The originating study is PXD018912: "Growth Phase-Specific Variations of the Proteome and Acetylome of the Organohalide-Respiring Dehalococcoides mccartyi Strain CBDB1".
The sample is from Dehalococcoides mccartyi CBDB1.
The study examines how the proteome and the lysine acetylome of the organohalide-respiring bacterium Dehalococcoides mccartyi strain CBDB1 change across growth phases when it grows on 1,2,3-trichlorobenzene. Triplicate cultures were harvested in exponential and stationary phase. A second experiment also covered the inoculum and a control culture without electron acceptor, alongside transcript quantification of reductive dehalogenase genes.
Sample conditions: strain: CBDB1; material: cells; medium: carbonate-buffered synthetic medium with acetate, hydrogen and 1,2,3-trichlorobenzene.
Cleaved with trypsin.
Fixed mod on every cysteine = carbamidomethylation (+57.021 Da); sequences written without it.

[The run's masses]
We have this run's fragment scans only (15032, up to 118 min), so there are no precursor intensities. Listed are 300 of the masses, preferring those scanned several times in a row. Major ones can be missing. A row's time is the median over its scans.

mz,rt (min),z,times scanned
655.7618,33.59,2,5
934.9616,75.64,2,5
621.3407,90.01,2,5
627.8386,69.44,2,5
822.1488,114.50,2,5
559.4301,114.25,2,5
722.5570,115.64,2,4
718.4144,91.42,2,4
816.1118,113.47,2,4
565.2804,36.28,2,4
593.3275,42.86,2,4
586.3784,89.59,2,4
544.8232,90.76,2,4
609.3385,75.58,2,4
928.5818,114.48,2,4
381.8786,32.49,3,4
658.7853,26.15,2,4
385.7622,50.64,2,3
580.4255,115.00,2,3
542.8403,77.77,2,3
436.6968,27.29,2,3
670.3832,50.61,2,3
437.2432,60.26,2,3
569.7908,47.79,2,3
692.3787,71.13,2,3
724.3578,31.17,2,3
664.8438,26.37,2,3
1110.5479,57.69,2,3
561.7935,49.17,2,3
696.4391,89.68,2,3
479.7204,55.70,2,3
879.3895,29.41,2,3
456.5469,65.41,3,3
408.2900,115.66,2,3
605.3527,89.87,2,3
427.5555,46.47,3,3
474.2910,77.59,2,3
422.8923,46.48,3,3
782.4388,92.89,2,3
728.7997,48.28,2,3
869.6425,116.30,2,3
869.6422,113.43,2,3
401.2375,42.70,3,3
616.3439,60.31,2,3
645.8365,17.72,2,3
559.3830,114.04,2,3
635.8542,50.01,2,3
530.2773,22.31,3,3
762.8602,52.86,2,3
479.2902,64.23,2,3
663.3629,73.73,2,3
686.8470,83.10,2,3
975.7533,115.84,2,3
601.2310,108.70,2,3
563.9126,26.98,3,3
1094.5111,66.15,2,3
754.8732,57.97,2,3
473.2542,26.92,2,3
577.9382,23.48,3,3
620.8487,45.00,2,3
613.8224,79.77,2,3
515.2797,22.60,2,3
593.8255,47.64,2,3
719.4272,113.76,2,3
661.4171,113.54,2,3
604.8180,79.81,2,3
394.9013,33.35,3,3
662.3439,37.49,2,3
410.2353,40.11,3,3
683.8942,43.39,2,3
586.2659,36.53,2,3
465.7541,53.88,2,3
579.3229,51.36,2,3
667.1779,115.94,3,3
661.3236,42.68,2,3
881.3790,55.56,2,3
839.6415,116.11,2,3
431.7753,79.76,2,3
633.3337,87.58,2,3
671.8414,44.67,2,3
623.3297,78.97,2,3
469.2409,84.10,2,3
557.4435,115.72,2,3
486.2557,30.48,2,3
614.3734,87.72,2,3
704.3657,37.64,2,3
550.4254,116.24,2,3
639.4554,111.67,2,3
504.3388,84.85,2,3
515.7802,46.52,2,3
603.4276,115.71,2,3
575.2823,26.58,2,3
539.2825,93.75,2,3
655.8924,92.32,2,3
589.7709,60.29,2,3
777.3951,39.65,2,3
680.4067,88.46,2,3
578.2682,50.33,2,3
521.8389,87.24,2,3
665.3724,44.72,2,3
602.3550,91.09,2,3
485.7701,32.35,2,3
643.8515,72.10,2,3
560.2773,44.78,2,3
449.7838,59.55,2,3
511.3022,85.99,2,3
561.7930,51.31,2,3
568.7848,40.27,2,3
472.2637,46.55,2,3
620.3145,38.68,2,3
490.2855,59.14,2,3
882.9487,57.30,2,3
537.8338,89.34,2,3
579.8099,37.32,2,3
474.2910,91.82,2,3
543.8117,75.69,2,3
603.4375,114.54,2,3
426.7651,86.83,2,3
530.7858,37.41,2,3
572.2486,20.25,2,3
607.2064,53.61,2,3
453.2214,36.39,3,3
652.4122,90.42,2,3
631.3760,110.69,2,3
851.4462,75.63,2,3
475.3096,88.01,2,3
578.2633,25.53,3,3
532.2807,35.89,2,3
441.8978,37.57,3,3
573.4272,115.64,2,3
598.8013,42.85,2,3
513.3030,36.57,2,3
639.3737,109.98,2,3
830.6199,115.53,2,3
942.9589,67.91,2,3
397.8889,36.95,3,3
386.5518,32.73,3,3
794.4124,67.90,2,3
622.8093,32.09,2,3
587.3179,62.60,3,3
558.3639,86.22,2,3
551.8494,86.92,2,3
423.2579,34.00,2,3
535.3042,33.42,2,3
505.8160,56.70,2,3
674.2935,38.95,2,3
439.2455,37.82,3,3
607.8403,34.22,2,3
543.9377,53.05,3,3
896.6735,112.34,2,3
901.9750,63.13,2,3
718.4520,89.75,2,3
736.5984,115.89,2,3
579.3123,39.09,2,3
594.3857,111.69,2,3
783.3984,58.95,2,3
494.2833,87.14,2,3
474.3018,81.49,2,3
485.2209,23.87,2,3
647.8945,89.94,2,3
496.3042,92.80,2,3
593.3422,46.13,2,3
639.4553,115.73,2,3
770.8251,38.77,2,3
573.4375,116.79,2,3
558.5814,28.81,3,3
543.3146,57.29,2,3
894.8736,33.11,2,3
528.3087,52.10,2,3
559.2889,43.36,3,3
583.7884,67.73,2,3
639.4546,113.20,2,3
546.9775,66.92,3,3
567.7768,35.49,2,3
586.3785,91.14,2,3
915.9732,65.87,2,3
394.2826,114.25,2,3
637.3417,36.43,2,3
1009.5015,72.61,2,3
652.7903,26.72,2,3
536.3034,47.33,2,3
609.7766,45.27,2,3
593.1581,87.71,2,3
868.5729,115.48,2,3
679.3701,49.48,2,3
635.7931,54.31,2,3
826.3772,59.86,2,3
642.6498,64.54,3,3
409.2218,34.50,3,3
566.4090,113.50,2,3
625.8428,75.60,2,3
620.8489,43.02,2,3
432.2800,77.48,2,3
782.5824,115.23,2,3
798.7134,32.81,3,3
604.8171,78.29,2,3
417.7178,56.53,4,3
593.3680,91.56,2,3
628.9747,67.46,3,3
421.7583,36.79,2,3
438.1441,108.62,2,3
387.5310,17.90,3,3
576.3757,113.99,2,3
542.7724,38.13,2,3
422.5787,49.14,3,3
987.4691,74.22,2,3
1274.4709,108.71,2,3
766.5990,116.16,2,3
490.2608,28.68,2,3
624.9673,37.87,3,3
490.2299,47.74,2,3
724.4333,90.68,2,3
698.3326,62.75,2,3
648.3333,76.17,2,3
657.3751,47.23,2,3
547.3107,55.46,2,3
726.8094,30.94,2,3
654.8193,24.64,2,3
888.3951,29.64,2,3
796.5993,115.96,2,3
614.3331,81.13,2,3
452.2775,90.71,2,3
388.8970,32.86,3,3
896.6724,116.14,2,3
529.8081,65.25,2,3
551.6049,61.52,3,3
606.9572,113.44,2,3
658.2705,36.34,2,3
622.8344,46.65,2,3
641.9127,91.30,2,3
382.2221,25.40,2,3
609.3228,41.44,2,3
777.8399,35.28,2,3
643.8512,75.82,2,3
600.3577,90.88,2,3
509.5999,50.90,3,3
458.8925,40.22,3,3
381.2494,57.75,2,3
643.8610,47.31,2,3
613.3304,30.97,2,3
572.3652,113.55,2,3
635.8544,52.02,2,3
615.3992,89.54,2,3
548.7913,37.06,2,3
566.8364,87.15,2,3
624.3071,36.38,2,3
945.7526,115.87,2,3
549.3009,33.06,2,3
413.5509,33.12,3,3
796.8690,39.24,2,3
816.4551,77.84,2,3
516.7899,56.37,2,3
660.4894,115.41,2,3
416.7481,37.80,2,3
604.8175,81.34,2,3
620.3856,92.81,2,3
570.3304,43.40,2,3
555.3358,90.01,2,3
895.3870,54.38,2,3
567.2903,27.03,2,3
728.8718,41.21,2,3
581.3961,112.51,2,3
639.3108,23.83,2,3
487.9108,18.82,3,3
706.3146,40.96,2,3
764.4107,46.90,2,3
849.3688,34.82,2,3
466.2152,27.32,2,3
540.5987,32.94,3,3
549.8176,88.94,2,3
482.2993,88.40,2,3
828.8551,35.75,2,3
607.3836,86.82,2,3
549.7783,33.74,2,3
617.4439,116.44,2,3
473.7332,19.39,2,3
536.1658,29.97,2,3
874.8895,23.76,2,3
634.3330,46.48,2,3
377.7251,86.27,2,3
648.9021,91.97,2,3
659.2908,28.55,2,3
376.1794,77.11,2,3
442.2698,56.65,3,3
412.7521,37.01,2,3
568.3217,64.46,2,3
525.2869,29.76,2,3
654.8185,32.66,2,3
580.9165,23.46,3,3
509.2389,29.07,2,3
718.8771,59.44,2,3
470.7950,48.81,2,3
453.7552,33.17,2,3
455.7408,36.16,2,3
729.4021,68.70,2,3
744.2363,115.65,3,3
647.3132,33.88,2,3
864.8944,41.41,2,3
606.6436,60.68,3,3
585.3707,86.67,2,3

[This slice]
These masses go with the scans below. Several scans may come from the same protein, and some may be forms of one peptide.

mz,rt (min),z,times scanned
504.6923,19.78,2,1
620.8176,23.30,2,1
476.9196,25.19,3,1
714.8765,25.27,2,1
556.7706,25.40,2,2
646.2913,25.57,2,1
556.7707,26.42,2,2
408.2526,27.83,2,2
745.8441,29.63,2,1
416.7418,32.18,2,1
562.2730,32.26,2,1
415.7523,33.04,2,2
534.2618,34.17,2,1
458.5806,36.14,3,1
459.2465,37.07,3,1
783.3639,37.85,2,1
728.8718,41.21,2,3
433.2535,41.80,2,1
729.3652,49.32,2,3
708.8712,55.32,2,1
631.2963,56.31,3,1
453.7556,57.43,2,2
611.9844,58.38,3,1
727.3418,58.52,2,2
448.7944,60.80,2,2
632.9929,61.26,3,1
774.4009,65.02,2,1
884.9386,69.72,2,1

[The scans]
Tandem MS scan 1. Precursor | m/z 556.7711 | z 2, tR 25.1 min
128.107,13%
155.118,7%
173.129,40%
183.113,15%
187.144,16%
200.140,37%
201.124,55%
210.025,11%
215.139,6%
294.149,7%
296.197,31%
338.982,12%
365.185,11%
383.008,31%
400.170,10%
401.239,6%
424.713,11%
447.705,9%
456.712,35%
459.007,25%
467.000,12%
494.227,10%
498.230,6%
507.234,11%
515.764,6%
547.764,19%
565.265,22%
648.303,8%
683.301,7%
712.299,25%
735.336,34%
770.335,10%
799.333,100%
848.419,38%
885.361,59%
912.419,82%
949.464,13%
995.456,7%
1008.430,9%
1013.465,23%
Putative IDs:
* VTLSM[Oxidation]AEAM[Oxidation]K	99%
Source protein: Bifunctional purine biosynthesis protein PurH (purH, A0A916KNN0)
Fragment ions:
| m/z | ion |
|---|---|
| 799.33 | y7 |
| 912.42 | y8 |
| 201.12 | b2 |
| 173.13 | a2 |
| 848.42 | y8-CH4SO |
| 456.71 | y8++ |
| 735.34 | y7-CH4SO |
| 296.20 | b3-H2O |
| 712.30 | y6 |
| 1013.47 | y9 |
| 565.27 | y5 |
| 547.76 | precursor-H2O++ |
| 187.14 | internal TL-CO |
| 183.11 | b2-H2O |
| 949.46 | y9-CH4SO |
| 365.19 | y3 |
| 424.71 | y8-CH4SO++ |
| 507.23 | y9++ |
| 400.17 | y7++ |
| 494.23 | y4 |
| 447.71 | y8-H2O++ |
| 648.30 | y6-CH4SO |
| 294.15 | y2 |
| 995.46 | y9-H2O |
| 215.14 | internal TL |
| 498.23 | y9-H2O++ |
| 401.24 | b4 |

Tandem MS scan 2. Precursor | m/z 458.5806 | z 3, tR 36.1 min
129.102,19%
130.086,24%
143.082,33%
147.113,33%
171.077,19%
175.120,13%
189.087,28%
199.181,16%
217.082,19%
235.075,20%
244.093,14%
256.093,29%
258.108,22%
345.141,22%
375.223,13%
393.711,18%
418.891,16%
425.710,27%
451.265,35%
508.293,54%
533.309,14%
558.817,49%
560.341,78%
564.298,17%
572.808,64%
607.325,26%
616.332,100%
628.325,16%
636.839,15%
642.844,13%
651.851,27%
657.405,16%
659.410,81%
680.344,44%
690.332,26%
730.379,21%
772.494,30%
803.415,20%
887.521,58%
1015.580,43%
Putative IDs:
* AADTGADIVGKVEK	99%
Source protein: Putative K(+)-stimulated pyrophosphate-energized sodium pump (hppA, A0A916NUV1)
Fragment ions:
| m/z | ion |
|---|---|
| 616.33 | y12++ |
| 659.41 | y6 |
| 560.34 | y5 |
| 887.52 | y8 |
| 508.29 | y10++ |
| 558.82 | y11++ |
| 1015.58 | y10 |
| 147.11 | y1 |
| 143.08 | b2 |
| 772.49 | y7 |
| 189.09 | internal DT-CO |
| 651.85 | y13++ |
| 607.33 | y12-H2O++ |
| 130.09 | y1-NH3 |
| 258.11 | b3 |
| 345.14 | internal ADTG |
| 129.10 | y1-H2O |
| 217.08 | internal DT |
| 244.09 | internal GAD |
| 375.22 | y3 |
| 642.84 | y13-H2O++ |

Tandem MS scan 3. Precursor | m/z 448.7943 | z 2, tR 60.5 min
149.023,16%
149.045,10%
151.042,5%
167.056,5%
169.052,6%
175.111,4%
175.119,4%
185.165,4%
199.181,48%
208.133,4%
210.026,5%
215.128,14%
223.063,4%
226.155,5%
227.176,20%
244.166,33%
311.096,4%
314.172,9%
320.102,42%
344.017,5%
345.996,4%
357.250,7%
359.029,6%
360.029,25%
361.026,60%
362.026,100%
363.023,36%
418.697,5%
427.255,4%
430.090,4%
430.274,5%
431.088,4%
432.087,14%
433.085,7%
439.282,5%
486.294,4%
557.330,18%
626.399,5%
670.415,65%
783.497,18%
Putative IDs:
* ILIAELPK	99%
Source protein: Bifunctional purine biosynthesis protein PurH (purH, A0A916KNN0)
Fragment ions:
| m/z | ion |
|---|---|
| 670.42 | y6 |
| 199.18 | a2 |
| 244.17 | y2 |
| 227.18 | b2 |
| 557.33 | y5 |
| 783.50 | y7 |
| 314.17 | internal IAE |
| 357.25 | y3 |
| 226.16 | y2-H2O |
| 427.26 | internal LIAE |
| 486.29 | y4 |

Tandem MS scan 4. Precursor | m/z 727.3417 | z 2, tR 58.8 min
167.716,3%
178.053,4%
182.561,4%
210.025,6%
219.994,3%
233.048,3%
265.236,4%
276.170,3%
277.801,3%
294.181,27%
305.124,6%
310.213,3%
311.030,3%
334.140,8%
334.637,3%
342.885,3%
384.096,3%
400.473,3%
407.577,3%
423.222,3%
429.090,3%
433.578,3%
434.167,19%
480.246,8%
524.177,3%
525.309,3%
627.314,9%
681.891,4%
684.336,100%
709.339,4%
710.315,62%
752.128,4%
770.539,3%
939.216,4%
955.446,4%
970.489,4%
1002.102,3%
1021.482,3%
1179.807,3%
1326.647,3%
Putative IDs: no confident match

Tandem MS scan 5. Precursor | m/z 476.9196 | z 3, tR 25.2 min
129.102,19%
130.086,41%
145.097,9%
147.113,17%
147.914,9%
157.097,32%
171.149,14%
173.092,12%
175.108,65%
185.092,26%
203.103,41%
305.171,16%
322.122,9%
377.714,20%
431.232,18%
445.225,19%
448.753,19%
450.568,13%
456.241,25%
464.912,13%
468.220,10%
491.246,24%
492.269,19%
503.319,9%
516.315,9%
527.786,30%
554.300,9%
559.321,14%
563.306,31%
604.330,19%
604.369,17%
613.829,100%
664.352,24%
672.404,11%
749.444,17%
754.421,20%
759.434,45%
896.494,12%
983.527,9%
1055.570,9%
Putative IDs:
* TTTAASHSLNQGLK	99%
Source protein: Putative K(+)-stimulated pyrophosphate-energized sodium pump (hppA, A0A916NUV1)
Fragment ions:
| m/z | ion |
|---|---|
| 613.83 | y12++ |
| 175.11 | a2 |
| 759.43 | y7 |
| 203.10 | b2 |
| 130.09 | y1-NH3 |
| 563.31 | y11++ |
| 527.79 | y10++ |
| 185.09 | b2-H2O |
| 664.35 | y13++ |
| 492.27 | y9++ |
| 448.75 | y8++ |
| 129.10 | y1-H2O |
| 147.11 | y1 |
| 559.32 | y5 |
| 896.49 | y8 |
| 173.09 | internal TA |
| 672.40 | y6 |
| 554.30 | y11-H2O++ |
| 983.53 | y9 |
| 145.10 | internal TA-CO |

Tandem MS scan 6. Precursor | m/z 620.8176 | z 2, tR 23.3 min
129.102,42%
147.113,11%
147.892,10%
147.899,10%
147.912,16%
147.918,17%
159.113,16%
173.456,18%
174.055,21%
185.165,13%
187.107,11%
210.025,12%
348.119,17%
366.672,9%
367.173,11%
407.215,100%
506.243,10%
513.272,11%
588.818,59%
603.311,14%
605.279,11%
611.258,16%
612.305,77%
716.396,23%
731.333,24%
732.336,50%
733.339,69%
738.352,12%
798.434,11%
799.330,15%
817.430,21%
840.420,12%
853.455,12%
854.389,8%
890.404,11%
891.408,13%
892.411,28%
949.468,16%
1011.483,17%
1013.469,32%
Putative IDs:
* KVTLSM[Oxidation]AEAM[Oxidation]K	65%
Source protein: Bifunctional purine biosynthesis protein PurH (purH, A0A916KNN0), if the peptide is right
Fragment ions:
| m/z | ion |
|---|---|
| 612.31 | precursor-NH3++ |
| 588.82 | precursor-CH4SO++ |
| 129.10 | y1-H2O |
| 1013.47 | y9 |
| 949.47 | y9-CH4SO |
| 799.33 | y7 |
| 147.11 | y1 |

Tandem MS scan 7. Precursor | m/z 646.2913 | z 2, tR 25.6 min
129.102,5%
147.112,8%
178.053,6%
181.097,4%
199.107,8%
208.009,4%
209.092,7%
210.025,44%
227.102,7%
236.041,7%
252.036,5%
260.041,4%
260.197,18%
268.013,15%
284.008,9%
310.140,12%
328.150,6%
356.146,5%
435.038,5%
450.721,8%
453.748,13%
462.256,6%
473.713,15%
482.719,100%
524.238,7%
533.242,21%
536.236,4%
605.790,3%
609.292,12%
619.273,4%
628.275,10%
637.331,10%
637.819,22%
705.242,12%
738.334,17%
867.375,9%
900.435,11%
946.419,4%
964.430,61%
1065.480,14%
Putative IDs:
* EPTPEEM[Oxidation]SDLK	99%
Source protein: Bifunctional purine biosynthesis protein PurH (purH, A0A916KNN0)
Fragment ions:
| m/z | ion |
|---|---|
| 482.72 | y8++ |
| 964.43 | y8 |
| 533.24 | y9++ |
| 260.20 | y2 |
| 738.33 | y6 |
| 473.71 | y8-H2O++ |
| 1065.48 | y9 |
| 705.24 | internal PEEM[Oxidation]SD |
| 609.29 | y5 |
| 310.14 | b3-H2O |
| 900.44 | y8-CH4SO |
| 867.38 | y7 |
| 450.72 | y8-CH4SO++ |
| 147.11 | y1 |
| 199.11 | a2 |
| 209.09 | b2-H2O |
| 524.24 | y9-H2O++ |
| 227.10 | b2 |
| 462.26 | y4 |
| 328.15 | b3 |
| 356.15 | internal PEE |
| 129.10 | y1-H2O |
| 536.24 | b5-H2O |
| 946.42 | y8-H2O |

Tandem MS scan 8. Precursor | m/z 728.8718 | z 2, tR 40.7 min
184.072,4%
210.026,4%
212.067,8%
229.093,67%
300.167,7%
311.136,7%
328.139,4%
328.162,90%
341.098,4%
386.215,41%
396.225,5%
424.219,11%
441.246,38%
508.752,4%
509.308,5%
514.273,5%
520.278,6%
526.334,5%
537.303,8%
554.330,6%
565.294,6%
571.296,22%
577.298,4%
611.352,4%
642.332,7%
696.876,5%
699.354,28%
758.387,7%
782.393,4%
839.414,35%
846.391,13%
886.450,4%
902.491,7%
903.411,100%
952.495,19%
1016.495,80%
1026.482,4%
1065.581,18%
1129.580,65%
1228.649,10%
Putative IDs:
* NNVLLGM[Oxidation]GAGQPNR	99%
Source protein: Bifunctional purine biosynthesis protein PurH (purH, A0A916KNN0)
Fragment ions:
| m/z | ion |
|---|---|
| 903.41 | y9 |
| 328.16 | b3 |
| 1016.50 | y10 |
| 229.09 | b2 |
| 1129.58 | y11 |
| 386.22 | y3 |
| 441.25 | b4 |
| 839.41 | y9-CH4SO |
| 699.35 | y7 |
| 571.30 | y5 |
| 952.50 | y10-CH4SO |
| 1065.58 | y11-CH4SO |
| 846.39 | y8 |
| 424.22 | b4-NH3 |
| 1228.65 | y12 |
| 537.30 | b5-NH3 |
| 212.07 | b2-NH3 |
| 300.17 | a3 |
| 311.14 | b3-NH3 |
| 642.33 | y6 |
| 758.39 | b7 |
| 554.33 | b5 |
| 565.29 | y11++ |
| 696.88 | precursor-CH4SO++ |
| 526.33 | a5 |
| 514.27 | y4 |
| 611.35 | b6 |
| 782.39 | y8-CH4SO |
| 886.45 | b9 |
| 508.75 | y10++ |

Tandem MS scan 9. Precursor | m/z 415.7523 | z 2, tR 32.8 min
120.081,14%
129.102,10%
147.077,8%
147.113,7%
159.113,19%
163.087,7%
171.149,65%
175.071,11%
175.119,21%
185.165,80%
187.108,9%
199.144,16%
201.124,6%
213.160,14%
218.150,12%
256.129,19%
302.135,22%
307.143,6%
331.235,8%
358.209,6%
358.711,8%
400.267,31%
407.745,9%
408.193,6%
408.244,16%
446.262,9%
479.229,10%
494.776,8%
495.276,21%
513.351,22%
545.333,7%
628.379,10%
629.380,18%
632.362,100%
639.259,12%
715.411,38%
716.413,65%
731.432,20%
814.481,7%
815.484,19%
Putative IDs:
* VVSVDIAK	99%
Source protein: Bifunctional purine biosynthesis protein PurH (purH, A0A916KNN0)
Fragment ions:
| m/z | ion |
|---|---|
| 632.36 | y6 |
| 171.15 | a2 |
| 302.14 | internal SVD |
| 731.43 | y7 |
| 199.14 | b2 |
| 218.15 | y2 |
| 129.10 | y1-H2O |
| 446.26 | y4 |
| 331.24 | y3 |
| 147.11 | y1 |
| 545.33 | y5 |
| 201.12 | y2-NH3 |

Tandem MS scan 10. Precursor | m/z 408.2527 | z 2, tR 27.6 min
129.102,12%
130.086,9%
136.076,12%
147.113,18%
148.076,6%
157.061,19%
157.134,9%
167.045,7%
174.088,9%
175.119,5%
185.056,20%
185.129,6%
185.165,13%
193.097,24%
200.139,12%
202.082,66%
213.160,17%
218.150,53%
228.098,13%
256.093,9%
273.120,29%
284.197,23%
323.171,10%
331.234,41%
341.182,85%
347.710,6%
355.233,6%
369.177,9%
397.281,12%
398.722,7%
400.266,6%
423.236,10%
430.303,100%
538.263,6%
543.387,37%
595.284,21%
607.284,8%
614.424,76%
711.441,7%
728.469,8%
Putative IDs:
* SNAIVLAK	99%
Source protein: Bifunctional purine biosynthesis protein PurH (purH, A0A916KNN0)
Fragment ions:
| m/z | ion |
|---|---|
| 430.30 | y4 |
| 614.42 | y6 |
| 202.08 | b2 |
| 218.15 | y2 |
| 331.23 | y3 |
| 543.39 | y5 |
| 273.12 | b3 |
| 284.20 | internal AIV |
| 185.06 | b2-NH3 |
| 147.11 | y1 |
| 213.16 | internal IV |
| 185.17 | internal IV-CO |
| 397.28 | internal AIVL |
| 200.14 | y2-H2O |
| 129.10 | y1-H2O |
| 174.09 | a2 |
| 256.09 | b3-NH3 |
| 157.13 | internal AI-CO |
| 130.09 | y1-NH3 |
| 369.18 | b4-NH3 |
| 728.47 | y7 |
| 711.44 | y7-NH3 |
| 185.13 | internal AI |

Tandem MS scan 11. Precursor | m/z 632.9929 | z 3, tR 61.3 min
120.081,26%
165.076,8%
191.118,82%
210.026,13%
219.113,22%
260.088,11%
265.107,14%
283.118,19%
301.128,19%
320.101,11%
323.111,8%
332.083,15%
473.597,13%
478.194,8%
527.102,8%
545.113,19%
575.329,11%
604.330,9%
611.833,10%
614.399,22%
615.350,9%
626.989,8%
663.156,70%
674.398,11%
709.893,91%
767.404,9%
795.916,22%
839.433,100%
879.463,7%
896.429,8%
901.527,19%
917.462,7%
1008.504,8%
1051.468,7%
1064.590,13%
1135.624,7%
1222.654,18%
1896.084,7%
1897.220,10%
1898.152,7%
Putative IDs:
* AFSGDPVSAYGGIVASNRK at M+1	99%
Source protein: Bifunctional purine biosynthesis protein PurH (purH, A0A916KNN0)
Fragment ions:
| m/z | ion |
|---|---|
| 839.43 | y17++ |
| 709.89 | y14++ |
| 191.12 | a2 |
| 120.08 | imm. F |
| 795.92 | y16++ |
| 219.11 | b2 |
| 901.53 | y9 |
| 1222.65 | y12 |
| 1064.59 | y10 |
| 575.33 | y5 |
| 674.40 | y6 |
| 260.09 | internal SGD |
| 611.83 | y12++ |
| 767.40 | y15++ |
| 478.19 | b5 |
| 626.99 | precursor-NH3+++ |
| 1135.62 | y11 |

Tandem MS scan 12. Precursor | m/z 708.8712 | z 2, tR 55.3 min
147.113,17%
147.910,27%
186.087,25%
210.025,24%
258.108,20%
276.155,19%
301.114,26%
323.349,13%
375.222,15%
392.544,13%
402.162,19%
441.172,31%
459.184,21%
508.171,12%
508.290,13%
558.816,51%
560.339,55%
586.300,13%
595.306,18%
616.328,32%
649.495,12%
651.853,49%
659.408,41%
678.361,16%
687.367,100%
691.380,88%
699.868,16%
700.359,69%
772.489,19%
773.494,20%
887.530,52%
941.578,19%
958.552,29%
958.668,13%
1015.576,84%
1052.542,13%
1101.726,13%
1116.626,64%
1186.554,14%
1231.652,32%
Relative to scan 2, the neutral mass is about 43.01 Da heavier. The peaks in common include scan 2's y5, y6, y7, y10, y10++, y11++, y12++ and y13++. Moved by the same mass: scan 2's b2 to 186.09, b3 to 301.11.
Putative IDs:
* [Carbamyl]-AADTGADIVGKVEK	90%
Source protein: Putative K(+)-stimulated pyrophosphate-energized sodium pump (hppA, A0A916NUV1)
Fragment ions:
| m/z | ion |
|---|---|
| 1015.58 | y10 |
| 700.36 | precursor-NH3++ |
| 1116.63 | y11 |
| 560.34 | y5 |
| 558.82 | y11++ |
| 651.85 | y13++ |
| 659.41 | y6 |
| 616.33 | y12++ |
| 1231.65 | y12 |
| 441.17 | b5-H2O |
| 958.55 | y9 |
| 301.11 | b3 |
| 186.09 | b2 |
| 459.18 | b5 |
| 276.16 | y2 |
| 402.16 | b4 |
| 772.49 | y7 |
| 147.11 | y1 |
| 699.87 | precursor-H2O++ |
| 375.22 | y3 |
| 508.29 | y10++ |

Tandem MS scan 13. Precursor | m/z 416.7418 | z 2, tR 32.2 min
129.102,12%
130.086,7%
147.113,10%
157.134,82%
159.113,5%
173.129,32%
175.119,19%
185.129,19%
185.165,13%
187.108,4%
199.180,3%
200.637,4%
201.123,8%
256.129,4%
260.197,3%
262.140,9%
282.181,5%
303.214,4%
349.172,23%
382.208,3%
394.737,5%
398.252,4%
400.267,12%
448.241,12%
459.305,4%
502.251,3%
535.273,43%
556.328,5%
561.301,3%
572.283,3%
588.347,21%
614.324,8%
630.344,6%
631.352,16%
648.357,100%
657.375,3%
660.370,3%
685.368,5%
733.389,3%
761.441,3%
Putative IDs:
* AILSVSDK	99%
Source protein: Bifunctional purine biosynthesis protein PurH (purH, A0A916KNN0)
Fragment ions:
| m/z | ion |
|---|---|
| 648.36 | y6 |
| 157.13 | a2 |
| 535.27 | y5 |
| 173.13 | internal LS-CO |
| 349.17 | y3 |
| 185.13 | b2 |
| 129.10 | y1-H2O |
| 448.24 | y4 |
| 147.11 | y1 |
| 262.14 | y2 |
| 201.12 | internal LS |
| 130.09 | y1-NH3 |
| 630.34 | y6-H2O |
| 159.11 | internal SV-CO |
| 187.11 | internal SV |
| 761.44 | y7 |

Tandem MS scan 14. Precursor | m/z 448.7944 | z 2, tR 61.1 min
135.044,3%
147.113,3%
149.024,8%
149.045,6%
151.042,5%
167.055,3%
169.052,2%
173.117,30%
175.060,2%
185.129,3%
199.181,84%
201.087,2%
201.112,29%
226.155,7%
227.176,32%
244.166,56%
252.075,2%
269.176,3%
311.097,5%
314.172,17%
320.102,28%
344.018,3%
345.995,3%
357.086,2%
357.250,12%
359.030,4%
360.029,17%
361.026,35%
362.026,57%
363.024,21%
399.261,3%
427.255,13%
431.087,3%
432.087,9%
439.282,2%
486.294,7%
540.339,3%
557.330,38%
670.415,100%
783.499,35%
The same precursor as scan 3. Shared peaks include scan 3's b2, y2, y3, y4, y5, y6 and y7.
Putative IDs:
* ILIAELPK	99%
Source protein: Bifunctional purine biosynthesis protein PurH (purH, A0A916KNN0)
Fragment ions:
| m/z | ion |
|---|---|
| 670.42 | y6 |
| 199.18 | a2 |
| 244.17 | y2 |
| 557.33 | y5 |
| 783.50 | y7 |
| 227.18 | b2 |
| 314.17 | internal IAE |
| 427.26 | internal LIAE |
| 357.25 | y3 |
| 226.16 | y2-H2O |
| 486.29 | y4 |
| 540.34 | b5 |
| 185.13 | internal IA |
| 147.11 | y1 |
| 201.09 | internal AE |

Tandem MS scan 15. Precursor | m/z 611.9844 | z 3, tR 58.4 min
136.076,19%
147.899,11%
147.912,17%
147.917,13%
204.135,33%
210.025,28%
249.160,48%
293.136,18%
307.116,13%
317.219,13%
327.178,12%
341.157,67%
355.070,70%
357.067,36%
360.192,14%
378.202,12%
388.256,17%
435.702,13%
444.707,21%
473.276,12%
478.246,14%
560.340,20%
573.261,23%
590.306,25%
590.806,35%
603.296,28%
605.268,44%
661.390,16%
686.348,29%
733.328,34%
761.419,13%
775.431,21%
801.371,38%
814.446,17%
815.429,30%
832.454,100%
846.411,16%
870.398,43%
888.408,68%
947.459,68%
Putative IDs:
* ERTDALDSLGNTTAAIGK at M+1	99%
Source protein: Putative K(+)-stimulated pyrophosphate-energized sodium pump (hppA, A0A916NUV1)
Fragment ions:
| m/z | ion |
|---|---|
| 832.45 | y9 |
| 888.41 | b8 |
| 870.40 | b8-H2O |
| 801.37 | b7 |
| 204.14 | y2 |
| 815.43 | y9-NH3 |
| 686.35 | b6 |
| 573.26 | b5 |
| 444.71 | b8++ |
| 775.43 | y8 |
| 560.34 | y6 |
| 814.45 | y9-H2O |
| 388.26 | y4 |
| 661.39 | y7 |
| 435.70 | b8-H2O++ |
| 317.22 | y3 |
| 473.28 | y10++ |

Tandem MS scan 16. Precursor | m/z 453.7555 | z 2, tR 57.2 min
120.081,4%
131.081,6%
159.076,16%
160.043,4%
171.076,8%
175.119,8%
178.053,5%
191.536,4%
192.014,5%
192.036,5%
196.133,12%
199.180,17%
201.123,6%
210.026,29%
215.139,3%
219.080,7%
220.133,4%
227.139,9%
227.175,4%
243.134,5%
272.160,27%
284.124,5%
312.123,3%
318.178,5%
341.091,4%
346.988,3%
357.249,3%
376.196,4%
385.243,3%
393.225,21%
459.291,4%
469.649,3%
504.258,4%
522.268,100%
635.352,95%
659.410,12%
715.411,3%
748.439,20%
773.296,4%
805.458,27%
Putative IDs:
* TGLIEFAR	99%
Source protein: Bifunctional purine biosynthesis protein PurH (purH, A0A916KNN0)
Fragment ions:
| m/z | ion |
|---|---|
| 522.27 | y4 |
| 635.35 | y5 |
| 272.16 | b3 |
| 805.46 | y7 |
| 393.23 | y3 |
| 748.44 | y6 |
| 199.18 | internal LI-CO |
| 159.08 | b2 |
| 175.12 | y1 |
| 131.08 | a2 |
| 243.13 | internal IE |
| 318.18 | y5++ |
| 227.18 | internal LI |
| 504.26 | y4-H2O |
| 376.20 | y3-NH3 |
| 120.08 | imm. F |
| 357.25 | a4 |
| 215.14 | internal IE-CO |
| 385.24 | b4 |

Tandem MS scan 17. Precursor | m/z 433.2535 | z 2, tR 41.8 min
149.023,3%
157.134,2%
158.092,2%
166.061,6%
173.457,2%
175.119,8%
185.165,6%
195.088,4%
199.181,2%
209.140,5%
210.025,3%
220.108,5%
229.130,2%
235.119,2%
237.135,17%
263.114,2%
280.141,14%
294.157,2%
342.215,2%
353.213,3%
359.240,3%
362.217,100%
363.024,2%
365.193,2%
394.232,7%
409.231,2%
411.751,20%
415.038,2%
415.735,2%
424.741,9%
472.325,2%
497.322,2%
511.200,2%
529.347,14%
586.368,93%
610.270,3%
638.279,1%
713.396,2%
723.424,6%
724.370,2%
Putative IDs:
* [Carbamyl]-VHGGILAR	90%
Source protein: Bifunctional purine biosynthesis protein PurH (purH, A0A916KNN0)
Fragment ions:
| m/z | ion |
|---|---|
| 362.22 | y7++ |
| 586.37 | y6 |
| 280.14 | b2 |
| 529.35 | y5 |
| 424.74 | precursor-NH3++ |
| 175.12 | y1 |
| 723.42 | y7 |
| 195.09 | internal HG |
| 359.24 | y3 |
| 158.09 | y1-NH3 |
| 472.33 | y4 |
| 342.22 | y3-NH3 |
| 229.13 | y2-NH3 |
| 365.19 | internal HGGI |

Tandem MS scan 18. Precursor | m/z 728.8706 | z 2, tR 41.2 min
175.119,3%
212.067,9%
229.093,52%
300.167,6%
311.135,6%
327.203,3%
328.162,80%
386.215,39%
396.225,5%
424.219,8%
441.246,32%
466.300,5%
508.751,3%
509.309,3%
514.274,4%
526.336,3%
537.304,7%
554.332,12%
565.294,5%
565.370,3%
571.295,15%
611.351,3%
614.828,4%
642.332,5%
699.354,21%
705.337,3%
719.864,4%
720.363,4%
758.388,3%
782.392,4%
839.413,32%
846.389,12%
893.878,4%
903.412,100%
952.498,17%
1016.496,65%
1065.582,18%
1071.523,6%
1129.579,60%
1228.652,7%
The same precursor as scan 8. The peaks in common include scan 8's y7, y8, y9, y10, y10++, y11, y11++ and y12.
Putative IDs:
* NNVLLGM[Oxidation]GAGQPNR	99%
Source protein: Bifunctional purine biosynthesis protein PurH (purH, A0A916KNN0)
Fragment ions:
| m/z | ion |
|---|---|
| 903.41 | y9 |
| 328.16 | b3 |
| 1016.50 | y10 |
| 1129.58 | y11 |
| 229.09 | b2 |
| 386.22 | y3 |
| 839.41 | y9-CH4SO |
| 441.25 | b4 |
| 699.35 | y7 |
| 1065.58 | y11-CH4SO |
| 952.50 | y10-CH4SO |
| 571.30 | y5 |
| 846.39 | y8 |
| 554.33 | b5 |
| 212.07 | b2-NH3 |
| 424.22 | b4-NH3 |
| 1228.65 | y12 |
| 537.30 | b5-NH3 |
| 311.14 | b3-NH3 |
| 1071.52 | b11 |
| 300.17 | a3 |
| 642.33 | y6 |
| 565.29 | y11++ |
| 514.27 | y4 |
| 614.83 | y12++ |
| 782.39 | y8-CH4SO |
| 720.36 | precursor-NH3++ |
| 719.86 | precursor-H2O++ |
| 526.34 | a5 |
| 611.35 | b6 |
| 327.20 | internal NVL |
| 175.12 | y1 |
| 758.39 | b7 |
| 508.75 | y10++ |

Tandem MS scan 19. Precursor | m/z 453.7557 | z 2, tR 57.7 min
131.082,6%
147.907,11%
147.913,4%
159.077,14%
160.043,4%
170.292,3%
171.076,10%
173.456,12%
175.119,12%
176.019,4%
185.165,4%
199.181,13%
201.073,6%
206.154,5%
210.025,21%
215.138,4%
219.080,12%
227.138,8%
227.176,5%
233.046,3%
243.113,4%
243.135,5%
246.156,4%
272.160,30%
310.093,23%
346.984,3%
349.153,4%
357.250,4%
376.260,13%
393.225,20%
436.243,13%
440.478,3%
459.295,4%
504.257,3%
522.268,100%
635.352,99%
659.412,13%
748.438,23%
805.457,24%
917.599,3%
The same precursor as scan 16. Recurring here: that scan's b2, b3, y1, y3, y4, y5, y6 and y7.
Putative IDs:
* TGLIEFAR	99%
Source protein: Bifunctional purine biosynthesis protein PurH (purH, A0A916KNN0)
Fragment ions:
| m/z | ion |
|---|---|
| 522.27 | y4 |
| 635.35 | y5 |
| 272.16 | b3 |
| 805.46 | y7 |
| 748.44 | y6 |
| 393.23 | y3 |
| 159.08 | b2 |
| 199.18 | internal LI-CO |
| 175.12 | y1 |
| 131.08 | a2 |
| 243.14 | internal IE |
| 227.18 | internal LI |
| 246.16 | y2 |
| 215.14 | internal IE-CO |
| 504.26 | y4-H2O |

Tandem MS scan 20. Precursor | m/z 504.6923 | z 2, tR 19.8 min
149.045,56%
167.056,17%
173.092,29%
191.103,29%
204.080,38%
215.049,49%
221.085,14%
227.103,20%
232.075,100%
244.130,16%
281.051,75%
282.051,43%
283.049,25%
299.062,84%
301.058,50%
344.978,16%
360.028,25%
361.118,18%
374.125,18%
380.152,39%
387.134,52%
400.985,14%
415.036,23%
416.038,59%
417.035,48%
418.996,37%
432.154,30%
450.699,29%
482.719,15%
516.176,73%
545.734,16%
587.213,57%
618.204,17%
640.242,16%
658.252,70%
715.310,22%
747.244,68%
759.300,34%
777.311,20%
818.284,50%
Putative IDs:
* ACPECEAAT	80%
Source protein: Membrane protein (cbdbA1275, A0A916KNI1), if the peptide is right
Fragment ions:
| m/z | ion |
|---|---|
| 232.08 | b2 |
| 516.18 | internal PECE |
| 658.25 | internal PECEAA |
| 747.24 | b6 |
| 587.21 | internal PECEA |
| 387.13 | internal CPE |
| 818.28 | b7 |
| 204.08 | a2 |
| 759.30 | y7-H2O |
| 432.15 | internal CEAA |
| 173.09 | y2-H2O |
| 191.10 | y2 |
| 777.31 | y7 |
| 361.12 | internal CEA |
| 618.20 | b5 |
| 244.13 | y3-H2O |

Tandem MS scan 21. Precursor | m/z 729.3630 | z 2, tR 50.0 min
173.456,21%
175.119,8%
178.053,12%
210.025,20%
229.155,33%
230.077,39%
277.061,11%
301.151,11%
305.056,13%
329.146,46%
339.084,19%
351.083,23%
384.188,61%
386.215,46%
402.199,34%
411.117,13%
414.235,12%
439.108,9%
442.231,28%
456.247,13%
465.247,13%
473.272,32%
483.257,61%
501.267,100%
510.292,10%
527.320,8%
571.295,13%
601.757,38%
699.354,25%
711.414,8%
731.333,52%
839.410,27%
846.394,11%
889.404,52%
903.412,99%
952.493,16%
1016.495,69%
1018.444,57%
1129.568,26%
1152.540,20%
Against scan 8, the neutral mass is about 0.98 Da heavier. Recurring here: scan 8's y3, y5, y7, y8, y9 and y10. Shifted by that mass: that scan's b2 to 230.08, b3 to 329.15, b4 to 442.23.
Putative IDs:
* NN[Deamidated]VLLGM[Oxidation]GAGQPNR	50%
* N[Deamidated]NVLLGM[Oxidation]GAGQPNR	45%
Source protein: Bifunctional purine biosynthesis protein PurH (purH, A0A916KNN0)
Fragment ions for the first candidate:
| m/z | ion |
|---|---|
| 903.41 | y9 |
| 1016.50 | y10 |
| 329.15 | b3 |
| 386.22 | y3 |
| 230.08 | b2 |
| 442.23 | b4 |
| 839.41 | y9-CH4SO |
| 699.35 | y7 |
| 1152.54 | b12-NH3 |
| 952.49 | y10-CH4SO |
| 571.30 | y5 |
| 414.24 | a4 |
| 846.39 | y8 |
| 301.15 | a3 |
| 175.12 | y1 |

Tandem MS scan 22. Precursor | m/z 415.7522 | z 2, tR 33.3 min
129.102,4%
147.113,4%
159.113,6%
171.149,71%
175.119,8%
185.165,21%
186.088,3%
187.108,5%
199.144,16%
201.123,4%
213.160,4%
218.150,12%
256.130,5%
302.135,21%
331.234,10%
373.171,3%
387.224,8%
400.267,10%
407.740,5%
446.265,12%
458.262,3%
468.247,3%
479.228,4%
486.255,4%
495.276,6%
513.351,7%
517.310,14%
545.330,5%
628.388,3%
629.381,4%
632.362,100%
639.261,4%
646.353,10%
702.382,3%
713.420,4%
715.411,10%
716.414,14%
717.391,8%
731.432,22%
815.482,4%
Same precursor as scan 9. The peaks in common include scan 9's b2, y1, y2, y3, y4, y5, y6 and y7.
Putative IDs:
* VVSVDIAK	99%
Source protein: Bifunctional purine biosynthesis protein PurH (purH, A0A916KNN0)
Fragment ions:
| m/z | ion |
|---|---|
| 632.36 | y6 |
| 171.15 | a2 |
| 731.43 | y7 |
| 302.14 | internal SVD |
| 199.14 | b2 |
| 218.15 | y2 |
| 446.27 | y4 |
| 331.23 | y3 |
| 159.11 | internal VS-CO |
| 545.33 | y5 |
| 187.11 | internal VS |
| 147.11 | y1 |
| 129.10 | y1-H2O |
| 201.12 | y2-NH3 |
| 713.42 | y7-H2O |

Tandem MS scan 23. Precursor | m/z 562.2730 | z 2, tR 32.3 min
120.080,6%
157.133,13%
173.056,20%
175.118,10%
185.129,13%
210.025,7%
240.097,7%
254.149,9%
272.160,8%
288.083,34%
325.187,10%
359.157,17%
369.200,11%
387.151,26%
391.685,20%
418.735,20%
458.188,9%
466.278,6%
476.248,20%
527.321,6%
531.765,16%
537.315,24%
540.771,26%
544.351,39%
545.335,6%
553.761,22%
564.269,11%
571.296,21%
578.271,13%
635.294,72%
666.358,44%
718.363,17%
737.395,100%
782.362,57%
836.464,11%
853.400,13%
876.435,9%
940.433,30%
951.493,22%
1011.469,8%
Putative IDs:
* [Carbamyl]-EDVAEAYKR	90%
Source protein: Bifunctional purine biosynthesis protein PurH (purH, A0A916KNN0)
Fragment ions:
| m/z | ion |
|---|---|
| 737.40 | y6 |
| 666.36 | y5 |
| 288.08 | b2 |
| 387.15 | b3 |
| 537.32 | y4 |
| 553.76 | precursor-NH3++ |
| 951.49 | y8 |
| 418.74 | y7++ |
| 476.25 | y8++ |
| 173.06 | b1 |
| 359.16 | a3 |
| 369.20 | y6++ |
| 836.46 | y7 |
| 175.12 | y1 |
| 458.19 | b4 |
| 466.28 | y3 |

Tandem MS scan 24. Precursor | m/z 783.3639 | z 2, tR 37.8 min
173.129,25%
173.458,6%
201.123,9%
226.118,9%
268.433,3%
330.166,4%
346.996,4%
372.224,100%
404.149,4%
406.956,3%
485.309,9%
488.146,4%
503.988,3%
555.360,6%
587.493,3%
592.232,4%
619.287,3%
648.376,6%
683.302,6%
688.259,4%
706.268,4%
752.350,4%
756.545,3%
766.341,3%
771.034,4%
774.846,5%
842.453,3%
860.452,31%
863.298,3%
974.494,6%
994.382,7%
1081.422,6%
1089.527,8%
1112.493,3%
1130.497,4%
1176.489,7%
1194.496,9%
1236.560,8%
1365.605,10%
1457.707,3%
Putative IDs:
* TVEM[Oxidation]DNPDYIPQK	99%
Source protein: Membrane protein (cbdbA1275, A0A916KNI1)
Fragment ions:
| m/z | ion |
|---|---|
| 372.22 | y3 |
| 860.45 | y7 |
| 173.13 | a2 |
| 1365.61 | y11 |
| 485.31 | y4 |
| 201.12 | b2 |
| 1194.50 | b10 |
| 226.12 | internal PQ |
| 1236.56 | y10 |
| 1089.53 | y9 |
| 1176.49 | b10-H2O |
| 648.38 | y5 |
| 683.30 | y11++ |
| 1081.42 | b9 |
| 974.49 | y8 |
| 774.85 | precursor-NH3++ |
| 592.23 | b5 |
| 1130.50 | b10-CH4SO |
| 330.17 | b3 |
| 706.27 | b6 |
| 688.26 | b6-H2O |
| 842.45 | y7-H2O |

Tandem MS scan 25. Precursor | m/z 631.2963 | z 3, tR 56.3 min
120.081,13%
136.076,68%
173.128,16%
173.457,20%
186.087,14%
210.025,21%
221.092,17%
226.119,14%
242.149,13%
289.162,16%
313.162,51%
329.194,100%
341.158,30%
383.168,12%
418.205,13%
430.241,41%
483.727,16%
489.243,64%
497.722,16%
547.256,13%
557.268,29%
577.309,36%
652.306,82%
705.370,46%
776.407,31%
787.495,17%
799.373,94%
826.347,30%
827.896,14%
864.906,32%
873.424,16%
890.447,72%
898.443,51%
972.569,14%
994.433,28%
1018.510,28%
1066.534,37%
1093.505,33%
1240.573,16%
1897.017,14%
Putative IDs:
* YGENPHQPAVFYAENR	99%
Source protein: Bifunctional purine biosynthesis protein PurH (purH, A0A916KNN0)
Fragment ions:
| m/z | ion |
|---|---|
| 799.37 | y6 |
| 652.31 | y5 |
| 136.08 | imm. Y |
| 489.24 | y4 |
| 898.44 | y7 |
| 1066.53 | y9 |
| 1093.51 | b10 |
| 864.91 | y15++ |
| 826.35 | b7 |
| 994.43 | b9 |
| 221.09 | b2 |
| 497.72 | b9++ |
| 1240.57 | b11 |
| 289.16 | y2 |
| 226.12 | internal QP |
| 120.08 | imm. F |
| 547.26 | b10++ |
| 418.21 | y3 |

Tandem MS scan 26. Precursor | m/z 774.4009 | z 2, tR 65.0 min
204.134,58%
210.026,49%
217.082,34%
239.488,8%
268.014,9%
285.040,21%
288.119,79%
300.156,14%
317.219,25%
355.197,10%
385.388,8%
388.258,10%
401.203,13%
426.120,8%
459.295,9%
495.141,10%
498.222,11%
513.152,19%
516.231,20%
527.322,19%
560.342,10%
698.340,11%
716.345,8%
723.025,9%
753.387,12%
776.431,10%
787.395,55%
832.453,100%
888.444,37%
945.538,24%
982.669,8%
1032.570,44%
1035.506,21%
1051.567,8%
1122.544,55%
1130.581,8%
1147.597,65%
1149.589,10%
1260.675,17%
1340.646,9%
Putative IDs:
* TDALDSLGNTTAAIGK	99%
Source protein: Putative K(+)-stimulated pyrophosphate-energized sodium pump (hppA, A0A916NUV1)
Fragment ions:
| m/z | ion |
|---|---|
| 832.45 | y9 |
| 288.12 | b3 |
| 1147.60 | y12 |
| 204.13 | y2 |
| 1032.57 | y11 |
| 217.08 | b2 |
| 317.22 | y3 |
| 945.54 | y10 |
| 516.23 | b5 |
| 1260.68 | y13 |
| 300.16 | internal DAL |
| 401.20 | b4 |
| 498.22 | b5-H2O |
| 698.34 | b7-H2O |
| 388.26 | y4 |
| 560.34 | y6 |
| 459.30 | y5 |
| 716.35 | b7 |
| 1130.58 | y12-NH3 |

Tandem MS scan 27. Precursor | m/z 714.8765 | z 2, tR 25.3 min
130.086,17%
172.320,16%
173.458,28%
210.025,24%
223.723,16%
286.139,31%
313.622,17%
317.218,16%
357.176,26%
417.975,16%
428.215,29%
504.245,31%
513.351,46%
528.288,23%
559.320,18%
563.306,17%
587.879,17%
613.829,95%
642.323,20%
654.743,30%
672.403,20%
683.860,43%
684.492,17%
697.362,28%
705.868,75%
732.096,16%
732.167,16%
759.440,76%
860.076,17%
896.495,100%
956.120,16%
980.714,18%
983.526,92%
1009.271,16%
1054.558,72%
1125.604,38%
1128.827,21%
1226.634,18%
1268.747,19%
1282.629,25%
The same neutral mass as scan 5, in a different charge state and at about the same time. Shared peaks include that scan's y5, y6, y7, y8, y9, y11++ and y12++.
Putative IDs:
* TTTAASHSLNQGLK	99%
Source protein: Putative K(+)-stimulated pyrophosphate-energized sodium pump (hppA, A0A916NUV1)
Fragment ions:
| m/z | ion |
|---|---|
| 896.50 | y8 |
| 613.83 | y12++ |
| 983.53 | y9 |
| 759.44 | y7 |
| 705.87 | precursor-H2O++ |
| 1054.56 | y10 |
| 1125.60 | y11 |
| 286.14 | b3-H2O |
| 428.22 | b5-H2O |
| 357.18 | b4-H2O |
| 1282.63 | b13 |
| 672.40 | y6 |
| 1226.63 | y12 |
| 559.32 | y5 |
| 563.31 | y11++ |
| 130.09 | y1-NH3 |
| 317.22 | y3 |

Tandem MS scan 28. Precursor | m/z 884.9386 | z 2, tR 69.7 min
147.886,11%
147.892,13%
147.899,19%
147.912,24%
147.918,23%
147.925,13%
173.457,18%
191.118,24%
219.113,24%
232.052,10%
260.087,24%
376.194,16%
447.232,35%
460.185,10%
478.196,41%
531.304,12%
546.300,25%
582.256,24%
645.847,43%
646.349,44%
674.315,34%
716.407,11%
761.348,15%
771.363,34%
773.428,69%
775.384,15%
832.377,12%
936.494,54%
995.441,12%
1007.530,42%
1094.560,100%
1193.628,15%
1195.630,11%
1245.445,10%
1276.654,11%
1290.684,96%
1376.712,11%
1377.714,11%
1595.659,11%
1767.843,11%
Putative IDs:
* AFSGDPVSAYGGIVASNR at M+1	99%
Source protein: Bifunctional purine biosynthesis protein PurH (purH, A0A916KNN0)
Fragment ions:
| m/z | ion |
|---|---|
| 1094.56 | y11 |
| 1290.68 | y13 |
| 773.43 | y8 |
| 936.49 | y9 |
| 646.35 | y13++ iso1 |
| 645.85 | y13++ |
| 1007.53 | y10 |
| 478.20 | b5 |
| 447.23 | y4 |
| 674.32 | b7 |
| 546.30 | y5 |
| 191.12 | a2 |
| 219.11 | b2 |
| 260.09 | internal SGD |
| 376.19 | y3 |
| 761.35 | b8 |
| 1193.63 | y12 |
| 775.38 | y16++ |
| 995.44 | b10 |
| 832.38 | b9 |
| 716.41 | y7 |
| 460.19 | b5-H2O |

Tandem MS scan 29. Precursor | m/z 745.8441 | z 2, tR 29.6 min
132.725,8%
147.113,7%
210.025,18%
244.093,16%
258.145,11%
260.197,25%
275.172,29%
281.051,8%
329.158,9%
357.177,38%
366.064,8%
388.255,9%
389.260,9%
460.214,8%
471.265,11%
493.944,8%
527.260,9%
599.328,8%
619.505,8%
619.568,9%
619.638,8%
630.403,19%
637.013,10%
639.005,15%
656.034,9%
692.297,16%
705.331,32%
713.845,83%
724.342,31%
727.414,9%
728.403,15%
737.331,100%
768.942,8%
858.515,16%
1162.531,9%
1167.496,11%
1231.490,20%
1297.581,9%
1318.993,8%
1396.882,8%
Putative IDs:
* [Carbamyl]-REPTPEEM[Oxidation]SDLK	40%
Source protein: Bifunctional purine biosynthesis protein PurH (purH, A0A916KNN0), if the peptide is right
Fragment ions:
| m/z | ion |
|---|---|
| 737.33 | precursor-NH3++ |
| 713.85 | precursor-CH4SO++ |
| 260.20 | y2 |
| 1231.49 | b10 |
| 1167.50 | b10-CH4SO |
| 329.16 | b2 |
| 527.26 | b4 |
| 1162.53 | y10 |
| 147.11 | y1 |

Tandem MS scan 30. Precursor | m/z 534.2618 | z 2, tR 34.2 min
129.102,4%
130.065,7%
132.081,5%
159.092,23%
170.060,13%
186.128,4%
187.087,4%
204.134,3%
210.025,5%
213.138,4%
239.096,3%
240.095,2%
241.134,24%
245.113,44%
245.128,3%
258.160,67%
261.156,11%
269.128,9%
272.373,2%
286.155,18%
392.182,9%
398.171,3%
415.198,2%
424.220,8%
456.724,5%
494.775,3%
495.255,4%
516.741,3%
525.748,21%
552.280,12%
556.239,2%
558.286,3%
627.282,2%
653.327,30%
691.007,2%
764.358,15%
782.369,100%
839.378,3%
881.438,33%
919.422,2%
Putative IDs:
* WVETGAYGGK	99%
Source protein: Putative K(+)-stimulated pyrophosphate-energized sodium pump (hppA, A0A916NUV1)
Fragment ions:
| m/z | ion |
|---|---|
| 782.37 | y8 |
| 258.16 | a2 |
| 881.44 | y9 |
| 653.33 | y7 |
| 159.09 | imm. W |
| 525.75 | precursor-NH3++ |
| 286.16 | b2 |
| 764.36 | y8-H2O |
| 552.28 | y6 |
| 261.16 | y3 |
| 424.22 | y4 |
| 129.10 | y1-H2O |
| 495.26 | y5 |
| 204.13 | y2 |
| 415.20 | b3 |

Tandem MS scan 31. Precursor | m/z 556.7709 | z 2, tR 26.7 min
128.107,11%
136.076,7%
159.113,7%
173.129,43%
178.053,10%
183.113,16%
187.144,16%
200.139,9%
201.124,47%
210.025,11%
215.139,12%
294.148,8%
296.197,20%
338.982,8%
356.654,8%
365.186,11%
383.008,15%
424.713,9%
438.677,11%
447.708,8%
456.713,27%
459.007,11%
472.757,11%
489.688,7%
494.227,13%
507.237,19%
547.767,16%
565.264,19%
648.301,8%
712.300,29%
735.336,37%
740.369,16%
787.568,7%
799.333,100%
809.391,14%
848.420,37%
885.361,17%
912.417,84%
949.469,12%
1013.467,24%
The same precursor as scan 1, but 2 min later. The peaks in common include that scan's y4, y5, y6, y7, y8, y8++, y9 and y9++.
Putative IDs:
* VTLSM[Oxidation]AEAM[Oxidation]K	99%
Source protein: Bifunctional purine biosynthesis protein PurH (purH, A0A916KNN0)
Fragment ions:
| m/z | ion |
|---|---|
| 799.33 | y7 |
| 912.42 | y8 |
| 201.12 | b2 |
| 173.13 | a2 |
| 735.34 | y7-CH4SO |
| 848.42 | y8-CH4SO |
| 712.30 | y6 |
| 456.71 | y8++ |
| 1013.47 | y9 |
| 296.20 | b3-H2O |
| 507.24 | y9++ |
| 565.26 | y5 |
| 183.11 | b2-H2O |
| 547.77 | precursor-H2O++ |
| 187.14 | internal TL-CO |
| 494.23 | y4 |
| 215.14 | internal TL |
| 949.47 | y9-CH4SO |
| 365.19 | y3 |
| 424.71 | y8-CH4SO++ |
| 356.65 | y6++ |
| 648.30 | y6-CH4SO |
| 294.15 | y2 |
| 447.71 | y8-H2O++ |

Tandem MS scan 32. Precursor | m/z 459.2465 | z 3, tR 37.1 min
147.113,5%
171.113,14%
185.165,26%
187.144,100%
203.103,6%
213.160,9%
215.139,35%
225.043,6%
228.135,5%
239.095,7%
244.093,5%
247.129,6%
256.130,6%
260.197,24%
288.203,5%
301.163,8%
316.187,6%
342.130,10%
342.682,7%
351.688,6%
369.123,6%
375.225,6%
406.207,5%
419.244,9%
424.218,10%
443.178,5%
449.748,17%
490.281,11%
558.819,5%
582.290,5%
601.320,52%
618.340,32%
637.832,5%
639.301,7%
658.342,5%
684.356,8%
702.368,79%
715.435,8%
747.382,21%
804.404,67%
Putative IDs:
* AADTGADIVGKVEK at M+2	30%
Source protein: Putative K(+)-stimulated pyrophosphate-energized sodium pump (hppA, A0A916NUV1), if the peptide is right
Fragment ions:
| m/z | ion |
|---|---|
| 375.23 | y3 |
| 558.82 | y11++ |
| 147.11 | y1 |

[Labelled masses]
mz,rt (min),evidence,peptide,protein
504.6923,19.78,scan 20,ACPECEAAT (uncertain),"Membrane protein (A0A916KNI1), if the peptide is right"
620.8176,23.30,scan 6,KVTLSM[Oxidation]AEAM[Oxidation]K (uncertain),"purH, if the peptide is right"
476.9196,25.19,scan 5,TTTAASHSLNQGLK,hppA
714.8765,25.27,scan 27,TTTAASHSLNQGLK,hppA
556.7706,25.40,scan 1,VTLSM[Oxidation]AEAM[Oxidation]K,purH
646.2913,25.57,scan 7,EPTPEEM[Oxidation]SDLK,purH
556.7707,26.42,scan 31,VTLSM[Oxidation]AEAM[Oxidation]K,purH
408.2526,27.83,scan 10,SNAIVLAK,purH
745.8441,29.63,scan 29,[Carbamyl]-REPTPEEM[Oxidation]SDLK (only a guess),"purH, if the peptide is right"
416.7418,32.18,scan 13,AILSVSDK,purH
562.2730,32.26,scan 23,[Carbamyl]-EDVAEAYKR,purH
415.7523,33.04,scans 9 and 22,VVSVDIAK,purH
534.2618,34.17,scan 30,WVETGAYGGK,hppA
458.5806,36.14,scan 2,AADTGADIVGKVEK,hppA
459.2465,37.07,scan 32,AADTGADIVGKVEK at M+2 (only a guess),"hppA, if the peptide is right"
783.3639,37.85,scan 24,TVEM[Oxidation]DNPDYIPQK,Membrane protein (A0A916KNI1)
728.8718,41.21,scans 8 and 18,NNVLLGM[Oxidation]GAGQPNR,purH
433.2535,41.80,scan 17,[Carbamyl]-VHGGILAR,purH
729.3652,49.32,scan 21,NN[Deamidated]VLLGM[Oxidation]GAGQPNR (site uncertain),purH
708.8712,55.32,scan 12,[Carbamyl]-AADTGADIVGKVEK,hppA
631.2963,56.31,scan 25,YGENPHQPAVFYAENR,purH
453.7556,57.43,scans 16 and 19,TGLIEFAR,purH
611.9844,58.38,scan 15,ERTDALDSLGNTTAAIGK at M+1,hppA
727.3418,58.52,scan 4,unlabelled,-
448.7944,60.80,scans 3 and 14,ILIAELPK,purH
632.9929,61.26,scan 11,AFSGDPVSAYGGIVASNRK at M+1,purH
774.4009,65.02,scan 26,TDALDSLGNTTAAIGK,hppA
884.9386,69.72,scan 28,AFSGDPVSAYGGIVASNR at M+1,purH

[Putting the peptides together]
- Scans 1, 3, 7, 8, 9, 10, 11, 13, 14, 16, 17, 18, 19, 21, 22, 23, 25, 28 and 31: 13 peptides of Bifunctional purine biosynthesis protein PurH (purH, A0A916KNN0). These scans cover residues 3-18, 68-75, 210-225, 283-320, 348-355, 395-405 and 416-445 of its 513 residues. Scans 6 and 29 may belong here too.
- Scans 2, 5, 12, 15, 26, 27 and 30: 5 peptides of Putative K(+)-stimulated pyrophosphate-energized sodium pump (hppA, A0A916NUV1). These scans cover residues 106-119, 181-194, 445-462 and 619-628 of its 679 residues. Scan 32 may belong here too.